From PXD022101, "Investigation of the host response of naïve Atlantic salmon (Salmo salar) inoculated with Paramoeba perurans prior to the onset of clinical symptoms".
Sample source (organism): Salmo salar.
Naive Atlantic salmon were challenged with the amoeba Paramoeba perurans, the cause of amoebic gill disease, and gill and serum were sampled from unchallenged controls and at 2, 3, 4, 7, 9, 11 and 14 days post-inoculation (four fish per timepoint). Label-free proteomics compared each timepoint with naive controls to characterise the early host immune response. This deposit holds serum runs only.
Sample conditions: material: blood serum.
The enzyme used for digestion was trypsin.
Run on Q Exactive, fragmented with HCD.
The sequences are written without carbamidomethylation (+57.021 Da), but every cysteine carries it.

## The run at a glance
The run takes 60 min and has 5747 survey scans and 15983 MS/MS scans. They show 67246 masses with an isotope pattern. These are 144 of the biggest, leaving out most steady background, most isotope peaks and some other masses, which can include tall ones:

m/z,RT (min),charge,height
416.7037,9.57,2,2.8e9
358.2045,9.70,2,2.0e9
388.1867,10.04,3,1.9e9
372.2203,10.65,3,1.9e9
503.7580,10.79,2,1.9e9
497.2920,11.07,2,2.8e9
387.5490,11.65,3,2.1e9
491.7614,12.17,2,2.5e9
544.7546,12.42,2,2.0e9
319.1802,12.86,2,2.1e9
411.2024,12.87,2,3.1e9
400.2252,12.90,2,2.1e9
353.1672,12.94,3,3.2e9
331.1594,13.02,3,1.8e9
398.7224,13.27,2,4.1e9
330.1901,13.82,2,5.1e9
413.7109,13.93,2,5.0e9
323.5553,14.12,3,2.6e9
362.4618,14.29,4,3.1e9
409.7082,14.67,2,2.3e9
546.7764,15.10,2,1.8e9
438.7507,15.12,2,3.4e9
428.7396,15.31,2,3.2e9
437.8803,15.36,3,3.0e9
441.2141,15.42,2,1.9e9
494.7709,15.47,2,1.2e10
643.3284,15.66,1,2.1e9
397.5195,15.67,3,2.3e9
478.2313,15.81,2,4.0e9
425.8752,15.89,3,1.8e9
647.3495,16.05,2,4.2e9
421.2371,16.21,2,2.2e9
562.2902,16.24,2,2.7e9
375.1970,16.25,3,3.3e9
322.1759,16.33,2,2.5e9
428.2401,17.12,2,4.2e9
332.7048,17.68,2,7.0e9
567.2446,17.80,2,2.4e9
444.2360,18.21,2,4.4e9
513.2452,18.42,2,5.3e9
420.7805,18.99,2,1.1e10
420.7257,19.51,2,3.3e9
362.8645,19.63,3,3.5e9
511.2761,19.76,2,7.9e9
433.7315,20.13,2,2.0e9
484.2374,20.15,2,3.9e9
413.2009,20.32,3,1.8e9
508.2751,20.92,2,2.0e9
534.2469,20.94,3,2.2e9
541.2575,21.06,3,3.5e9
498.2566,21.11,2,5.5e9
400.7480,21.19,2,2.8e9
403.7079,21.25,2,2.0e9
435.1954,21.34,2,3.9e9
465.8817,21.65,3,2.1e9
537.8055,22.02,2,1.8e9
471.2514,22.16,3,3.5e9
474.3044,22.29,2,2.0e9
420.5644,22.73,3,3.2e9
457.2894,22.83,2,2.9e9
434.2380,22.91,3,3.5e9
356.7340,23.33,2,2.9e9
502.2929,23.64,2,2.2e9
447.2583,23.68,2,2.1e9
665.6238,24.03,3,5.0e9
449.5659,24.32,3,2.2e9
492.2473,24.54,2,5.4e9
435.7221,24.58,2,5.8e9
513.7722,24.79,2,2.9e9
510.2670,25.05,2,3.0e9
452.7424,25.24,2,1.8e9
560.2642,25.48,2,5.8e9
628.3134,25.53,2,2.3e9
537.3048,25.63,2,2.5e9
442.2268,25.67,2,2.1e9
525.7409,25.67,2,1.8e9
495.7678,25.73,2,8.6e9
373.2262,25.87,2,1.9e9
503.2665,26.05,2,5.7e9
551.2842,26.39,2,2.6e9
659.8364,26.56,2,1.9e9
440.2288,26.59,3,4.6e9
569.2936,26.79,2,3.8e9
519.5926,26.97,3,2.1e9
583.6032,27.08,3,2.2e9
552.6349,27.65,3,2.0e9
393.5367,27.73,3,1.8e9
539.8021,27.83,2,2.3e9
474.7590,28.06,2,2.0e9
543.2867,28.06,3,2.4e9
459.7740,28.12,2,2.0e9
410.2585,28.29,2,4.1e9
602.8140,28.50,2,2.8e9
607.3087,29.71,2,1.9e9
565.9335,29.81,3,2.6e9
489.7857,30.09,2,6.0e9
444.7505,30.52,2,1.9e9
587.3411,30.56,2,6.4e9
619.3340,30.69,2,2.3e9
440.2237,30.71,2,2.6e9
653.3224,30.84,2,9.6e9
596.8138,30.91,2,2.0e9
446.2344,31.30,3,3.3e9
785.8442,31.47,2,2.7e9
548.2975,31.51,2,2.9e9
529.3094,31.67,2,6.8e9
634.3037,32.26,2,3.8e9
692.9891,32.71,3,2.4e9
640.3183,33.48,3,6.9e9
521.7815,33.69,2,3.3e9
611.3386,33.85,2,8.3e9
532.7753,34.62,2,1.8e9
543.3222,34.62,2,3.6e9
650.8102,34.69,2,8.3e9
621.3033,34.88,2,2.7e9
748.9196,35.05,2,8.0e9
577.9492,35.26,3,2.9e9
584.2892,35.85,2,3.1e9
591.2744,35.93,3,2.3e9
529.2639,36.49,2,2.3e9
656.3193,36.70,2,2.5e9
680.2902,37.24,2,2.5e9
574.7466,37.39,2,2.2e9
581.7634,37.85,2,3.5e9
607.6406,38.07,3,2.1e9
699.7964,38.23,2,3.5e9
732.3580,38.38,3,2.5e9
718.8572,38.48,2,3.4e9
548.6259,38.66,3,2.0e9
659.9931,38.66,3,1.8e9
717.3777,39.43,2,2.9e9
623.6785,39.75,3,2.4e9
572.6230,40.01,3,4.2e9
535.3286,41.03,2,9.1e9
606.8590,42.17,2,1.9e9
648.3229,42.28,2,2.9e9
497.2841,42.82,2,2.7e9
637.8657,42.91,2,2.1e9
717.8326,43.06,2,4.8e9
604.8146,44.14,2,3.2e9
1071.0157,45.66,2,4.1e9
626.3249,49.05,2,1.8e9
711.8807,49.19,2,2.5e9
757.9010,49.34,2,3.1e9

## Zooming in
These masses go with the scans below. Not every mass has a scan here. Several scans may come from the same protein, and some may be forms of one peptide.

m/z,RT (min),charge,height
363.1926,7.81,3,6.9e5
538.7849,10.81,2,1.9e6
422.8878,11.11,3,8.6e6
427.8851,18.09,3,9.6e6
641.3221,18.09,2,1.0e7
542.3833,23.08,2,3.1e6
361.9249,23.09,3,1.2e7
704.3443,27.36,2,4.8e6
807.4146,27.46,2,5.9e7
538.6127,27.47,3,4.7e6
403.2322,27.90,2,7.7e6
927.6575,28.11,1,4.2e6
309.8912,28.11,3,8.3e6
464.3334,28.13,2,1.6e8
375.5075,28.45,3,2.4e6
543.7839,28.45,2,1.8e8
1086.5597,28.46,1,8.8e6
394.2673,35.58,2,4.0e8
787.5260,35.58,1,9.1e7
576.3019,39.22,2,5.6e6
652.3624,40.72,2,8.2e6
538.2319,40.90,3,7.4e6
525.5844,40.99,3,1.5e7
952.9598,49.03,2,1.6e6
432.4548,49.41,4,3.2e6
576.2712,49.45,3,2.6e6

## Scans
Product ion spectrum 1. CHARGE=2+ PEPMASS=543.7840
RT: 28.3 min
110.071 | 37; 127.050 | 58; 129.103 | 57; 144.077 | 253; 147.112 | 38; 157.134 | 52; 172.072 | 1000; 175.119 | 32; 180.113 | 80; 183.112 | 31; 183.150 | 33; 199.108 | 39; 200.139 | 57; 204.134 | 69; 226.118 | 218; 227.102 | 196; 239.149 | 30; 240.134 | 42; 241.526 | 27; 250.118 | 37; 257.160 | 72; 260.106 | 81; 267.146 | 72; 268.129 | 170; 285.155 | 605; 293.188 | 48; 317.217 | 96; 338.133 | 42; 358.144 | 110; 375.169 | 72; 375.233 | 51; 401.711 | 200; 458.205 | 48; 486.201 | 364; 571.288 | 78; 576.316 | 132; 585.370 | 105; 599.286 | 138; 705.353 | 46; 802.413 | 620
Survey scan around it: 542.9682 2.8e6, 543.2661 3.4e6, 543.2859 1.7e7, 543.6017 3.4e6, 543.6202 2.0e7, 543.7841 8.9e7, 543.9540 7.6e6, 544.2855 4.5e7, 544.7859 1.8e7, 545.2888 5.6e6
First choice: NGIPEMQIGK, probability 0.99
Explained peaks:
  129.103 y1-H2O
  144.077 a2
  147.112 y1
  172.072 b2
  199.108 int(PE-CO)
  204.134 y2
  227.102 int(PE)
  257.160 a3
  260.106 int(MQ)
  267.146 b3-H2O
  268.129 b3-NH3
  285.155 b3
  317.217 y3
  358.144 int(PEM)
  401.711 y7++
  486.201 int(PEMQ)
  576.316 y5
  599.286 int(PEMQI)
  705.353 y6
  802.413 y7

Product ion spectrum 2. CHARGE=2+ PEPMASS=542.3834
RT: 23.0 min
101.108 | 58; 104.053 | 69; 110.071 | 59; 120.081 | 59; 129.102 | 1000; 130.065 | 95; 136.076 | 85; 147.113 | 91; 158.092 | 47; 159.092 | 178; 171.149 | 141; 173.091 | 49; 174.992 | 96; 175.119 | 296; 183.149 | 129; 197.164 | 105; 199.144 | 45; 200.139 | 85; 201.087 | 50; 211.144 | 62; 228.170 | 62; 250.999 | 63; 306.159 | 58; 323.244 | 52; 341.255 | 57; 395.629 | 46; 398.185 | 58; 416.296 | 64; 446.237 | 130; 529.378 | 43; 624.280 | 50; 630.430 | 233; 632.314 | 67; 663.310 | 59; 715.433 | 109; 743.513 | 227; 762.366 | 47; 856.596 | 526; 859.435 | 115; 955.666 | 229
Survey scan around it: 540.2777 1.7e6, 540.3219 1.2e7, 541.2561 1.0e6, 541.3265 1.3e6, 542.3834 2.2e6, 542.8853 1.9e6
First choice: KVILTILKR, probability 0.99
Explained peaks:
  101.108 a1
  158.092 y1-NH3
  175.119 y1
  211.144 b2-NH3
  228.170 b2
  323.244 b3-H2O
  341.255 b3
  416.296 y3
  529.378 y4
  630.430 y5
  743.513 y6
  856.596 y7
  955.666 y8

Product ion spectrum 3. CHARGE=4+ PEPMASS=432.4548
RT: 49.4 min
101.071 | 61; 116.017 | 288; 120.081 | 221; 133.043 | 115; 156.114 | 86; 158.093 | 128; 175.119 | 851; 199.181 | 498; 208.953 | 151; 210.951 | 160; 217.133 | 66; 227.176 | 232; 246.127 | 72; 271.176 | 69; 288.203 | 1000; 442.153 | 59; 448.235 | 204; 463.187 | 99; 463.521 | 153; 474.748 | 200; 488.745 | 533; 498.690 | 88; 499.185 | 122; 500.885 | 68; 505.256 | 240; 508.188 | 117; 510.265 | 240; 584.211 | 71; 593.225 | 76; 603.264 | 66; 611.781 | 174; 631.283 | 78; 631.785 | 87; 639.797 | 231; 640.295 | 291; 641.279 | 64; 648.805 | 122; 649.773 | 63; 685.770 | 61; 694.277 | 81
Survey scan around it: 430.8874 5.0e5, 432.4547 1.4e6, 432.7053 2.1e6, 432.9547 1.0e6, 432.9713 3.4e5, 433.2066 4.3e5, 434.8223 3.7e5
First choice: LLLPFQPEMDGCIR with a calcium ion in place of two protons (+37.947 Da); the site is not settled, probability 0.90
Explained peaks:
  101.071 imm Q
  120.081 imm F
  133.043 imm C(cam)
  158.093 y1-NH3
  175.119 y1
  199.181 a2
  227.176 b2
  271.176 y2-NH3
  288.203 y2
  448.235 y3
  499.185 y8-H2O++
  505.256 y4
  508.188 y8++
  685.770 y11-NH3++
  694.277 y11++

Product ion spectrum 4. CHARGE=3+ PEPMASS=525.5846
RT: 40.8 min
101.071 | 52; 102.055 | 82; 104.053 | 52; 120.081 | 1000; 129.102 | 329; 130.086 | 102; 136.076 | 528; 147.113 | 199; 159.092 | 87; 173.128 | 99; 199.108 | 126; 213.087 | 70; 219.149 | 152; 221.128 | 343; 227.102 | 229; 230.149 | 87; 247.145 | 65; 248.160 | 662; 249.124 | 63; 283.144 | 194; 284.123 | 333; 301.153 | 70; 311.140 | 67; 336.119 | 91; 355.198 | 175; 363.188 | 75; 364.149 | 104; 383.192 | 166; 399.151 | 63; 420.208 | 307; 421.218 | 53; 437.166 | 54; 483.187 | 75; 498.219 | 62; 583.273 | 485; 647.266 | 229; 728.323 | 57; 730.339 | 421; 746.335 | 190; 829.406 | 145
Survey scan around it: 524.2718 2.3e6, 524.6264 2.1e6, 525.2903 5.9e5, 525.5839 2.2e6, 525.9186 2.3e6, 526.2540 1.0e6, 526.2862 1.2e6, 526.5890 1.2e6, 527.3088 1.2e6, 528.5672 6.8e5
First choice: TFDPEGVVFYGDTK, probability 0.99
Explained peaks:
  102.055 imm E
  120.081 imm F
  129.102 y1-H2O
  130.086 y1-NH3
  136.076 imm Y
  147.113 y1
  199.108 int(PE-CO)
  213.087 int(DP)
  219.149 int(VF-CO)
  221.128 a2
  227.102 int(PE)
  230.149 y2-H2O
  247.145 int(VF)
  248.160 y2
  249.124 b2
  283.144 int(FY-CO)
  284.123 int(PEG)
  311.140 int(FY)
  336.119 int(YGD)
  363.188 y3
  364.149 b3
  383.192 int(PEGV)
  399.151 int(DPEG)
  420.208 y4
  437.166 int(YGDT)
  483.187 int(FYGD)
  583.273 y5
  647.266 b6
  728.323 b7-H2O
  730.339 y6
  746.335 b7
  829.406 y7

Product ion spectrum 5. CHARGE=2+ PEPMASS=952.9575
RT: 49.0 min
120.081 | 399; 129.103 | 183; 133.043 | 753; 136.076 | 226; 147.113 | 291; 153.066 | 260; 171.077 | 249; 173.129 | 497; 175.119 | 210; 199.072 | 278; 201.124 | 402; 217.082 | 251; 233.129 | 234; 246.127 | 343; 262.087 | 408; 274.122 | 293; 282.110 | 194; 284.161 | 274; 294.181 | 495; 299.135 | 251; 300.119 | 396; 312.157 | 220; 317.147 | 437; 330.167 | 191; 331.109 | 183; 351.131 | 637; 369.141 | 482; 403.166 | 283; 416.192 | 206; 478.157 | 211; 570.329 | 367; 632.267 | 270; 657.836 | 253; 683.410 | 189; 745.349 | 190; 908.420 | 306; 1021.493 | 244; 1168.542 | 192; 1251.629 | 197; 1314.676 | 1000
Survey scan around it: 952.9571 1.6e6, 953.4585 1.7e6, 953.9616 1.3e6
First choice: ESTCLPGFNSEIYIFK, probability 0.90
Explained peaks:
  120.081 imm F
  129.103 y1-H2O
  133.043 imm C(cam)
  136.076 imm Y
  147.113 y1
  199.072 b2-H2O
  217.082 b2
  294.181 y2
  300.119 b3-H2O
  312.157 int(SEI-H2O)
  330.167 int(SEI)
  416.192 int(PGFN)
  478.157 b4
  570.329 y4
  632.267 int(PGFNSE)
  657.836 y11++
  683.410 y5
  1314.676 y11

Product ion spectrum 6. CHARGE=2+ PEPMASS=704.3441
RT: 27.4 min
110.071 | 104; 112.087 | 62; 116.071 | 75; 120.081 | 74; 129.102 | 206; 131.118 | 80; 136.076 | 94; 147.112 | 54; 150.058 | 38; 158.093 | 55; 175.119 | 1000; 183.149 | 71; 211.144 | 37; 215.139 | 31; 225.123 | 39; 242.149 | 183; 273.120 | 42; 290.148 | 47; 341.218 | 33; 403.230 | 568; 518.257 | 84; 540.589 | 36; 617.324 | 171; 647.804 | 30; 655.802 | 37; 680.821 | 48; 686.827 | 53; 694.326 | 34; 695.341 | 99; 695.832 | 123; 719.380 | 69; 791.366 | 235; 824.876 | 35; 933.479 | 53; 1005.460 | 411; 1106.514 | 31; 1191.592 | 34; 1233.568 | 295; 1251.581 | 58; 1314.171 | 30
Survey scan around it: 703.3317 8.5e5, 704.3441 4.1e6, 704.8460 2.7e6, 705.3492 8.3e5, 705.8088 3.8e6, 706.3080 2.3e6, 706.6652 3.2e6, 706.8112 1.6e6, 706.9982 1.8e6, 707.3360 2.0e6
First choice: IQVQGQDVDLDR + a sodium ion in place of a proton (+21.982 Da) (site open), probability 0.90
Explained peaks:
  112.087 imm R-NH3
  158.093 y1-NH3
  175.119 y1
  225.123 b2-NH3
  242.149 b2
  273.120 y2-NH3
  290.148 y2
  341.218 b3
  403.230 y3
  518.257 y4
  617.324 y5
  647.804 y11++
  695.341 prec-H2O++
  695.832 prec-NH3++
  791.366 b7
  1005.460 b9
  1233.568 b11

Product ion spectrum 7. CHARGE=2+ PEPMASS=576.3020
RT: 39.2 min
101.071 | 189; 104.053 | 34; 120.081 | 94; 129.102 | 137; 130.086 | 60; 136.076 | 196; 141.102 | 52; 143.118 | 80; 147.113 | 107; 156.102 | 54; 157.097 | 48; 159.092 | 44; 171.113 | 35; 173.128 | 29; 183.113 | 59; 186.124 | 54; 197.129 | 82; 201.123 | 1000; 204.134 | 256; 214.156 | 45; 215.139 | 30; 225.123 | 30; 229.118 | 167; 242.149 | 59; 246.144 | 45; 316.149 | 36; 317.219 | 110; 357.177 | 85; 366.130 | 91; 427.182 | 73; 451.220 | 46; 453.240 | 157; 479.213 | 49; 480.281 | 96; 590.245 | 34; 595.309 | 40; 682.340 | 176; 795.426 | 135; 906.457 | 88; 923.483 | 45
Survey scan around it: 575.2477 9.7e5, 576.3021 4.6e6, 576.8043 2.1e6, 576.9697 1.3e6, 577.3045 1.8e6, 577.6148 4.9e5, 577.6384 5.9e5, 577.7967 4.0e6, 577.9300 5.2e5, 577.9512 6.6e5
First choice: DIQLSDYIGK, probability 0.99
Explained peaks:
  101.071 imm Q
  129.102 y1-H2O
  130.086 y1-NH3
  136.076 imm Y
  143.118 int(IG-CO)
  147.113 y1
  171.113 int(IG)
  186.124 y2-H2O
  201.123 a2
  204.134 y2
  214.156 int(IQ-CO)
  229.118 b2
  242.149 int(IQ)
  316.149 int(LSD)
  317.219 y3
  357.177 b3
  366.130 int(SDY)
  479.213 int(LSDY)
  480.281 y4
  595.309 y5
  682.340 y6
  795.426 y7
  906.457 y8-NH3
  923.483 y8

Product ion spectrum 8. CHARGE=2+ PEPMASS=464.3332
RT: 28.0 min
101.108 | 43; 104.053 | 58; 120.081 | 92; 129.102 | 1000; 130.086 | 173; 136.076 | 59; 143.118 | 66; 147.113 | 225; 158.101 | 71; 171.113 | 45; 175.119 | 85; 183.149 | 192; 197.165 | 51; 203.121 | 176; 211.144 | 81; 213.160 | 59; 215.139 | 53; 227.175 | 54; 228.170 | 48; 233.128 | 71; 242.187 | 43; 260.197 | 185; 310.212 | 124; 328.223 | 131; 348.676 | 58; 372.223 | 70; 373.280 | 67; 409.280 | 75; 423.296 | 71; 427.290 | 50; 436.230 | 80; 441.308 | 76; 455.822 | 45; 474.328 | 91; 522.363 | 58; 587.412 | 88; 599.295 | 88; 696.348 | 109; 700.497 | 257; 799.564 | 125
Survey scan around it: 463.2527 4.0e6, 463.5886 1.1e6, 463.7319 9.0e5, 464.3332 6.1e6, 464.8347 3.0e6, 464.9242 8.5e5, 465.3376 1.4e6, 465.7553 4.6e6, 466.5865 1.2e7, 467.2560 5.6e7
Compared with scan 2, this peptide measures about 156.10 Da lighter. Recurring here: that scan's b2. Shifted by that mass: that scan's y3 to 260.197 (y2 here), y4 to 373.280 (y3 here), y5 to 474.328 (y4 here), y6 to 587.412 (y5 here), y7 to 700.497 (y6 here).
First choice: KVILTILK, probability 0.99
Explained peaks:
  101.108 a1
  129.102 y1-H2O
  130.086 y1-NH3
  147.113 y1
  211.144 b2-NH3
  228.170 b2
  242.187 y2-H2O
  260.197 y2
  310.212 int(ILT-H2O)
  328.223 int(ILT)
  373.280 y3
  427.290 int(VILT)
  441.308 int(ILTI)
  455.822 prec-NH3++
  474.328 y4
  587.412 y5
  700.497 y6
  799.564 y7

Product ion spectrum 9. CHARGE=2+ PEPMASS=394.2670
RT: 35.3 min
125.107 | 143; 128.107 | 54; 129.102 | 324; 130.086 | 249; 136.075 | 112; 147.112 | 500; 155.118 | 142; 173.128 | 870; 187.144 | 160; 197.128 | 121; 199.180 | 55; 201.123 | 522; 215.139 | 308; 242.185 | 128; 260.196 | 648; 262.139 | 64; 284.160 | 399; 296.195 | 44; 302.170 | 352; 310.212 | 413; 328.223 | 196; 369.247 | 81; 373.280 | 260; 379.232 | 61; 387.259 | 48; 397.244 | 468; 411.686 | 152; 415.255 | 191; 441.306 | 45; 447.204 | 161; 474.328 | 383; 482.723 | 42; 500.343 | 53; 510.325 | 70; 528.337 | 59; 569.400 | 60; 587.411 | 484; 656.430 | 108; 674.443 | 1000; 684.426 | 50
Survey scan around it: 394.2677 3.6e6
First choice: LSLTLLK, probability 0.99
Explained peaks:
  129.102 y1-H2O
  130.086 y1-NH3
  147.112 y1
  173.128 a2
  187.144 int(LT-CO)
  197.128 int(LT-H2O)
  201.123 b2
  215.139 int(LT)
  242.185 y2-H2O
  260.196 y2
  284.160 int(SLT-H2O)
  296.195 b3-H2O
  302.170 int(SLT)
  310.212 int(LTL-H2O)
  328.223 int(LTL)
  373.280 y3
  387.259 a4
  397.244 b4-H2O
  415.255 b4
  441.306 int(LTLL)
  474.328 y4
  500.343 a5
  510.325 b5-H2O
  528.337 b5
  569.400 y5-H2O
  587.411 y5
  656.430 y6-H2O
  674.443 y6

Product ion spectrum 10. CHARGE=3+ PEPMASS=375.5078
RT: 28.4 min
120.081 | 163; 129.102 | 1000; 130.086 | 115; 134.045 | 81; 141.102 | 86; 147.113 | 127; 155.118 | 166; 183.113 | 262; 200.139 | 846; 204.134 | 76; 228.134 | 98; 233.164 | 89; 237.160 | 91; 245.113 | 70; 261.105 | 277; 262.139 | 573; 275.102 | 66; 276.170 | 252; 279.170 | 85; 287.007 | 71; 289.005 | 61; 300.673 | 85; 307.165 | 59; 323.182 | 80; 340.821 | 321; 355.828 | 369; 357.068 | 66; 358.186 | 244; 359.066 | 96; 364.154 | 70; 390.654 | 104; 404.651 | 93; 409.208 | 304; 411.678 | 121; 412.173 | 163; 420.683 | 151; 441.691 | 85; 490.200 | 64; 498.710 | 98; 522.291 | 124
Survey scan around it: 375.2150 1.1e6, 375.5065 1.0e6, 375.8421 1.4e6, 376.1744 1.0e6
First choice: NGIPEMQIGK plus a calcium ion in place of two protons (+37.947 Da), site not determined, probability 0.40
Explained peaks:
  129.102 y1-H2O
  130.086 y1-NH3
  147.113 y1
  204.134 y2
  411.678 y7-H2O++
  412.173 y7-NH3++
  420.683 y7++

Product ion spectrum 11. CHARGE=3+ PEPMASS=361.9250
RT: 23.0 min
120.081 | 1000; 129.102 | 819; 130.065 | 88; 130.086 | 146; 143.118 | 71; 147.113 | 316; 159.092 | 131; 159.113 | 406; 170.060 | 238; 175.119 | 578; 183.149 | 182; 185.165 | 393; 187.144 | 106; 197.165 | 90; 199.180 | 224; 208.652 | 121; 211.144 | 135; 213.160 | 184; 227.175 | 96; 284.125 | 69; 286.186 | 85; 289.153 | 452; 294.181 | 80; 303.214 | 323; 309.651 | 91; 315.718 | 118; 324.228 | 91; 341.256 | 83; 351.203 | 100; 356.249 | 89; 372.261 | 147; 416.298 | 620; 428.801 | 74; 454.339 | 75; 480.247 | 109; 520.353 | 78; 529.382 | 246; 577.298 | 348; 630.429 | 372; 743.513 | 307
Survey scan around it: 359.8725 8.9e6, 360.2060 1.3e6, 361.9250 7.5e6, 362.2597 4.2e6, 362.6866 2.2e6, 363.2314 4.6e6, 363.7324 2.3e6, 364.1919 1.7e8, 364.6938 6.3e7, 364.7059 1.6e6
Same neutral mass as scan 2, in a different charge state and at about the same time. Shared peaks include scan 2's b3, y1, y3, y4, y5 and y6.
First choice: KVILTILKR, probability 0.99
Explained peaks:
  175.119 y1
  208.652 y3++
  211.144 b2-NH3
  286.186 y2-NH3
  303.214 y2
  315.718 y5++
  324.228 b3-NH3
  341.256 b3
  356.249 prec-NH3+++
  372.261 y6++
  416.298 y3
  428.801 y7++
  454.339 b4
  529.382 y4
  630.429 y5
  743.513 y6

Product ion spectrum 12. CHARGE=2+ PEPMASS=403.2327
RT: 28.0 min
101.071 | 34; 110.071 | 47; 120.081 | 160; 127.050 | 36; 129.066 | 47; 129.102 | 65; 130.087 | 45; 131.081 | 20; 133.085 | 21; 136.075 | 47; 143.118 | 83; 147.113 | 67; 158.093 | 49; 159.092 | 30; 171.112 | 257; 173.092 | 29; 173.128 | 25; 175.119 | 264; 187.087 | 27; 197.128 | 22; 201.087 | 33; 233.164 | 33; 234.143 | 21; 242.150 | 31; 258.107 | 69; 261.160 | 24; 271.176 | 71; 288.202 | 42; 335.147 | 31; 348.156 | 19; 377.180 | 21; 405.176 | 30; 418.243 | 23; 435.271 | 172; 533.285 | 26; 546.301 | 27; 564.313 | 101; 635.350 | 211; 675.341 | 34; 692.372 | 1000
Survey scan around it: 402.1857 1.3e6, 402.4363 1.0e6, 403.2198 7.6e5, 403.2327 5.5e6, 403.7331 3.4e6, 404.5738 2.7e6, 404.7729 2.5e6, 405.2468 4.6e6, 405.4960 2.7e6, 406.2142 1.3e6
First choice: IGAEFLR, probability 0.99
Explained peaks:
  101.071 int(GA-CO)
  120.081 imm F
  129.066 int(GA)
  143.118 a2
  158.093 y1-NH3
  171.112 b2
  173.092 int(AE-CO)
  175.119 y1
  201.087 int(AE)
  233.164 int(FL-CO)
  242.150 b3
  258.107 int(GAE)
  261.160 int(FL)
  271.176 y2-NH3
  288.202 y2
  348.156 int(AEF)
  405.176 int(GAEF)
  418.243 y3-NH3
  435.271 y3
  546.301 y4-H2O
  564.313 y4
  635.350 y5
  675.341 y6-NH3
  692.372 y6

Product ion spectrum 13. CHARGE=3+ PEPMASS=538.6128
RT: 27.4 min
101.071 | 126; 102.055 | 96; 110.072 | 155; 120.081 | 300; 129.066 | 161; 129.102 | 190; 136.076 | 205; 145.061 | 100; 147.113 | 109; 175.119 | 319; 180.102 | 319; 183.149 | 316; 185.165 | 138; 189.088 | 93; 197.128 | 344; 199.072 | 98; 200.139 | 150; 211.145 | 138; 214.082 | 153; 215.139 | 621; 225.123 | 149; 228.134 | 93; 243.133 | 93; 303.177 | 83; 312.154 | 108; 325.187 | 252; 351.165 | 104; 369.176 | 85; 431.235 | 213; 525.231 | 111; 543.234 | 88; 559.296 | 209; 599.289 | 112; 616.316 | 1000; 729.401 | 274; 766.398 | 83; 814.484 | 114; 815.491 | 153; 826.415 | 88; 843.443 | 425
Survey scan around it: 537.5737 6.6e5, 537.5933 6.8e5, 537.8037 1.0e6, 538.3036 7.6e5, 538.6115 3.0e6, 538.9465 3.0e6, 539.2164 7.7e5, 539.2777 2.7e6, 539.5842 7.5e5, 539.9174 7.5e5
First choice: EISGSSPINLGQQQR, probability 0.99
Explained peaks:
  101.071 imm Q
  102.055 a1
  145.061 int(SG)
  175.119 y1
  183.149 int(PI-CO)
  200.139 int(IN-CO)
  211.145 int(PI)
  215.139 a2
  225.123 b2-H2O
  228.134 int(IN)
  243.133 b2
  303.177 y2
  312.154 b3-H2O
  325.187 int(PIN)
  369.176 b4-H2O
  431.235 y3
  559.296 y4
  599.289 y5-NH3
  616.316 y5
  729.401 y6
  826.415 y7-NH3
  843.443 y7

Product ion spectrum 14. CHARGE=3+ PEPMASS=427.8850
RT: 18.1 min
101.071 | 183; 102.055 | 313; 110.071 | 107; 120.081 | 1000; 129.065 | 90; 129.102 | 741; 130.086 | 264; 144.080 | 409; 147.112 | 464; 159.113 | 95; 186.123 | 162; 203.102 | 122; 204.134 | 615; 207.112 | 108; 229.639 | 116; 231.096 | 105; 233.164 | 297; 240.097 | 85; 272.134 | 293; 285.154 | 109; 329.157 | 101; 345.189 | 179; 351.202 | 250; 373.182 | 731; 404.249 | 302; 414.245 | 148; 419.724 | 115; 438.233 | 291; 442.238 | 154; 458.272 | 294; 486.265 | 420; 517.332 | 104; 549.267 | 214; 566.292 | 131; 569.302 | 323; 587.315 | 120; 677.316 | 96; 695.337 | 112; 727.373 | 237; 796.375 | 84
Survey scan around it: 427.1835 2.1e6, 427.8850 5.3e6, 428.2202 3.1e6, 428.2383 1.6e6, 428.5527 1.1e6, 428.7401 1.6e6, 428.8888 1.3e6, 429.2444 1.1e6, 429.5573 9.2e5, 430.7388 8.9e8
First choice: RDTITEQSFGK, probability 0.99
Explained peaks:
  101.071 imm Q
  102.055 imm E
  120.081 imm F
  129.102 y1-H2O
  130.086 y1-NH3
  147.112 y1
  186.123 y2-H2O
  203.102 int(TE-CO)
  204.134 y2
  231.096 int(TE)
  272.134 b2
  285.154 b5-H2O++
  345.189 a3
  351.202 y3
  373.182 b3
  438.233 y4
  458.272 a4
  486.265 b4
  549.267 y5-NH3
  566.292 y5
  569.302 b5-H2O
  587.315 b5
  695.337 y6
  796.375 y7

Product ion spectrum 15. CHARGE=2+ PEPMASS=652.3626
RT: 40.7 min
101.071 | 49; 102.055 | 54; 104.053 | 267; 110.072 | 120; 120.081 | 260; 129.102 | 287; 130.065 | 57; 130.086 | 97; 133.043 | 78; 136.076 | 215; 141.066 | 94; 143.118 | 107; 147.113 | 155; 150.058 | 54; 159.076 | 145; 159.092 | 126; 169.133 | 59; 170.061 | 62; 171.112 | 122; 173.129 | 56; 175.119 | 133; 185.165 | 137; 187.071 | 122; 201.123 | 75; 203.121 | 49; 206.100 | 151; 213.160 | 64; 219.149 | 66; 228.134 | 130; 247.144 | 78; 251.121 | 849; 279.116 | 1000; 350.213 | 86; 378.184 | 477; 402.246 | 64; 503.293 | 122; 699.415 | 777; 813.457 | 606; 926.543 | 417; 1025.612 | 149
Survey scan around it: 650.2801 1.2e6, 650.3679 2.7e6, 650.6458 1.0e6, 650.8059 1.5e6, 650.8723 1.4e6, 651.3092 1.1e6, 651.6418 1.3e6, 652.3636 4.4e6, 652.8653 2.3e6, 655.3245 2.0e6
First choice: MFVINPVTGGIR, probability 0.99
Explained peaks:
  104.053 imm M
  120.081 imm F
  141.066 int(TG-H2O)
  143.118 int(GI-CO)
  159.076 int(TG)
  171.112 int(GI)
  173.129 int(VT-CO)
  175.119 y1
  185.165 int(VI-CO)
  201.123 int(VT)
  213.160 int(VI)
  219.149 int(FV-CO)
  228.134 int(IN)
  247.144 int(FV)
  251.121 a2
  279.116 b2
  350.213 y7++
  378.184 b3
  402.246 y4
  503.293 y5
  699.415 y7
  813.457 y8
  926.543 y9
  1025.612 y10

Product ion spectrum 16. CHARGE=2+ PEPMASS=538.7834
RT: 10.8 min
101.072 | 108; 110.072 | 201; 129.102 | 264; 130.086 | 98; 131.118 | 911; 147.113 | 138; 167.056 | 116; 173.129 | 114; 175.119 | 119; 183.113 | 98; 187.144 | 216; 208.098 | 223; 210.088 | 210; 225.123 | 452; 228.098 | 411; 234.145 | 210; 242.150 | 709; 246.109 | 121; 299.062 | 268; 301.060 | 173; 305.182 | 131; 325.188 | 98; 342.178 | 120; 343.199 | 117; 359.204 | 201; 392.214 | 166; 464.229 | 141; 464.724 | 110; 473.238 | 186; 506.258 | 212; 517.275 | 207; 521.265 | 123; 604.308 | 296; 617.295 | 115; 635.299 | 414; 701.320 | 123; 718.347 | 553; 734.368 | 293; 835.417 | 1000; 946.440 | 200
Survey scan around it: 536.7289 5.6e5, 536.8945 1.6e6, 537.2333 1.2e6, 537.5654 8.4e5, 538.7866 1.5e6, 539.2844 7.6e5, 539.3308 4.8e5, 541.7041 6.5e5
First choice: LQTVENSASK, probability 0.99
Explained peaks:
  101.072 imm Q
  129.102 y1-H2O
  130.086 y1-NH3
  147.113 y1
  225.123 b2-NH3
  228.098 int(SAS-H2O)
  234.145 y2
  242.150 b2
  246.109 int(SAS)
  305.182 y3
  325.188 b3-H2O
  343.199 b3
  392.214 y4
  473.238 y9-H2O++
  506.258 y5
  617.295 y6-H2O
  635.299 y6
  734.368 y7
  835.417 y8
  946.440 y9-NH3

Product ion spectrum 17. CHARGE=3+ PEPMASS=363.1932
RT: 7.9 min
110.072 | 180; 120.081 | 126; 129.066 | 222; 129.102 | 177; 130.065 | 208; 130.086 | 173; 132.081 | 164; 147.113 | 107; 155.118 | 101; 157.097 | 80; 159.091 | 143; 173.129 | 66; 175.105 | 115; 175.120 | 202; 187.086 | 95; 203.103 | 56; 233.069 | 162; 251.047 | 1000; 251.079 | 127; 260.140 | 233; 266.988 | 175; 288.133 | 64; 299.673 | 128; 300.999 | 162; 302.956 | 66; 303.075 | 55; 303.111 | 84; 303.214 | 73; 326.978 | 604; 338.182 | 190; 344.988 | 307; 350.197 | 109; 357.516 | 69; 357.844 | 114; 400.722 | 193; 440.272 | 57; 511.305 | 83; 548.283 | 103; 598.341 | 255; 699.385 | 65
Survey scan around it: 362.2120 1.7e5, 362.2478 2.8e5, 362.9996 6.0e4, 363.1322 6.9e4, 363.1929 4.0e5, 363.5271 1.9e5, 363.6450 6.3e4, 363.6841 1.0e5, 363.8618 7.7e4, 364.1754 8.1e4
First choice: TWTTSAHKR, probability 0.99
Explained peaks:
  110.072 imm H
  159.091 imm W
  175.120 y1
  260.140 a2
  288.133 b2
  299.673 y5++
  303.214 y2
  350.197 y6++
  357.516 prec-NH3+++
  400.722 y7++
  440.272 y3
  511.305 y4
  598.341 y5
  699.385 y6

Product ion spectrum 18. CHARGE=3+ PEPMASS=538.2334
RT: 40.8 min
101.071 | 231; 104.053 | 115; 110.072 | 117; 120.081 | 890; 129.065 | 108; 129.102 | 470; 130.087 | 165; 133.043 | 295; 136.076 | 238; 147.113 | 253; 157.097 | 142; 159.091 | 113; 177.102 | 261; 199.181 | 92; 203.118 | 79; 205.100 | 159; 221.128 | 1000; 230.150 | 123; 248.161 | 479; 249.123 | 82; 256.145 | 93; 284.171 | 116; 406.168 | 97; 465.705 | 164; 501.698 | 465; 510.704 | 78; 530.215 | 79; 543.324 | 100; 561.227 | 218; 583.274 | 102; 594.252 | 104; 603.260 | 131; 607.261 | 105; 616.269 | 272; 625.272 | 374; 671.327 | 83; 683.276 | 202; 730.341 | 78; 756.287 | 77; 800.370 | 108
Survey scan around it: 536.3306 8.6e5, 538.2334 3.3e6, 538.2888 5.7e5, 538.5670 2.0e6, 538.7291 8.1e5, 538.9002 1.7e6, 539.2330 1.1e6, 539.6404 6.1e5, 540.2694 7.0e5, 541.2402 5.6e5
First choice: TFDPEGVVFYGDTK, carrying a calcium ion in place of two protons (+37.947 Da) at an undetermined site, probability 0.40
Explained peaks:
  120.081 imm F
  129.102 y1-H2O
  130.087 y1-NH3
  136.076 imm Y
  147.113 y1
  157.097 int(GV)
  221.128 a2
  230.150 y2-H2O
  248.161 y2
  249.123 b2
  583.274 y5
  616.269 y11-H2O++
  625.272 y11++
  730.341 y6

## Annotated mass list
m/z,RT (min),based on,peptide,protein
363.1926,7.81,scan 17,TWTTSAHKR,Olfactomedin-4 (A0A1S3MMF4)
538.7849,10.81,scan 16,LQTVENSASK,Olfactomedin-4 (A0A1S3MMF4)
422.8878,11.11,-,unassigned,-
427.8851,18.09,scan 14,RDTITEQSFGK,shbg
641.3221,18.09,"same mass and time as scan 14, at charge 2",RDTITEQSFGK,shbg
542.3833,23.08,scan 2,KVILTILKR,shbg
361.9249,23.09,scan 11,KVILTILKR,shbg
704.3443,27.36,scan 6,"IQVQGQDVDLDR, carrying a sodium ion in place of a proton (+21.982 Da) at an undetermined site",shbg
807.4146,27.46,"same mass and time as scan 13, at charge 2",EISGSSPINLGQQQR,shbg
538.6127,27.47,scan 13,EISGSSPINLGQQQR,shbg
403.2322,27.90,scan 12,IGAEFLR,Aspartate aminotransferase (A0ABM3CJZ4)
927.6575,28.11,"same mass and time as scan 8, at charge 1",KVILTILK,shbg
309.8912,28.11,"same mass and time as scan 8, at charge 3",KVILTILK,shbg
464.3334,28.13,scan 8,KVILTILK,shbg
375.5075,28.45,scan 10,"NGIPEMQIGK and a calcium ion in place of two protons (+37.947 Da), position not fixed by the fragments (only a guess)","shbg, if the peptide is right"
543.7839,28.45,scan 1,NGIPEMQIGK,shbg
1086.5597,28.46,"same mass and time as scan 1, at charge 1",NGIPEMQIGK,shbg
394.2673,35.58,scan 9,LSLTLLK,shbg
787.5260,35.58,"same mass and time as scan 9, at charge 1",LSLTLLK,shbg
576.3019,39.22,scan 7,DIQLSDYIGK,PRDX1
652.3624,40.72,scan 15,MFVINPVTGGIR,Cadherin-1 (A0A1S3PUT7)
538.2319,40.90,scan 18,TFDPEGVVFYGDTK with a calcium ion in place of two protons (+37.947 Da) (unlocalised) (only a guess),"shbg, if the peptide is right"
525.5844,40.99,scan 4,TFDPEGVVFYGDTK,shbg
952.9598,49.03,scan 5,ESTCLPGFNSEIYIFK,Cadherin-1 (A0A1S3PUT7)
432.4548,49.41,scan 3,LLLPFQPEMDGCIR with a calcium ion in place of two protons (+37.947 Da) (unlocalised),shbg
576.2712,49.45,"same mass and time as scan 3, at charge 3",LLLPFQPEMDGCIR + a calcium ion in place of two protons (+37.947 Da) (site open),shbg

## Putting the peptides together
- Scans 1, 2, 3, 4, 6, 8, 9, 11, 13 and 14: 9 peptides of Sex hormone-binding globulin (shbg, A0A1S3N6W1). These scans cover residues 35-49, 76-89, 101-110, 181-194, 287-312 and 369-380 of its 397 residues. Scans 10 and 18 may belong here too.
- Scans 5 and 15: 2 peptides of Cadherin-1 (LOC106587268, A0A1S3PUT7). These scans cover residues 25-40 and 320-331 of its 881 residues.
- Scans 16 and 17: 2 peptides of Olfactomedin-4 (LOC106573648, A0A1S3MMF4). These scans cover residues 42-51 and 374-382 of its 461 residues.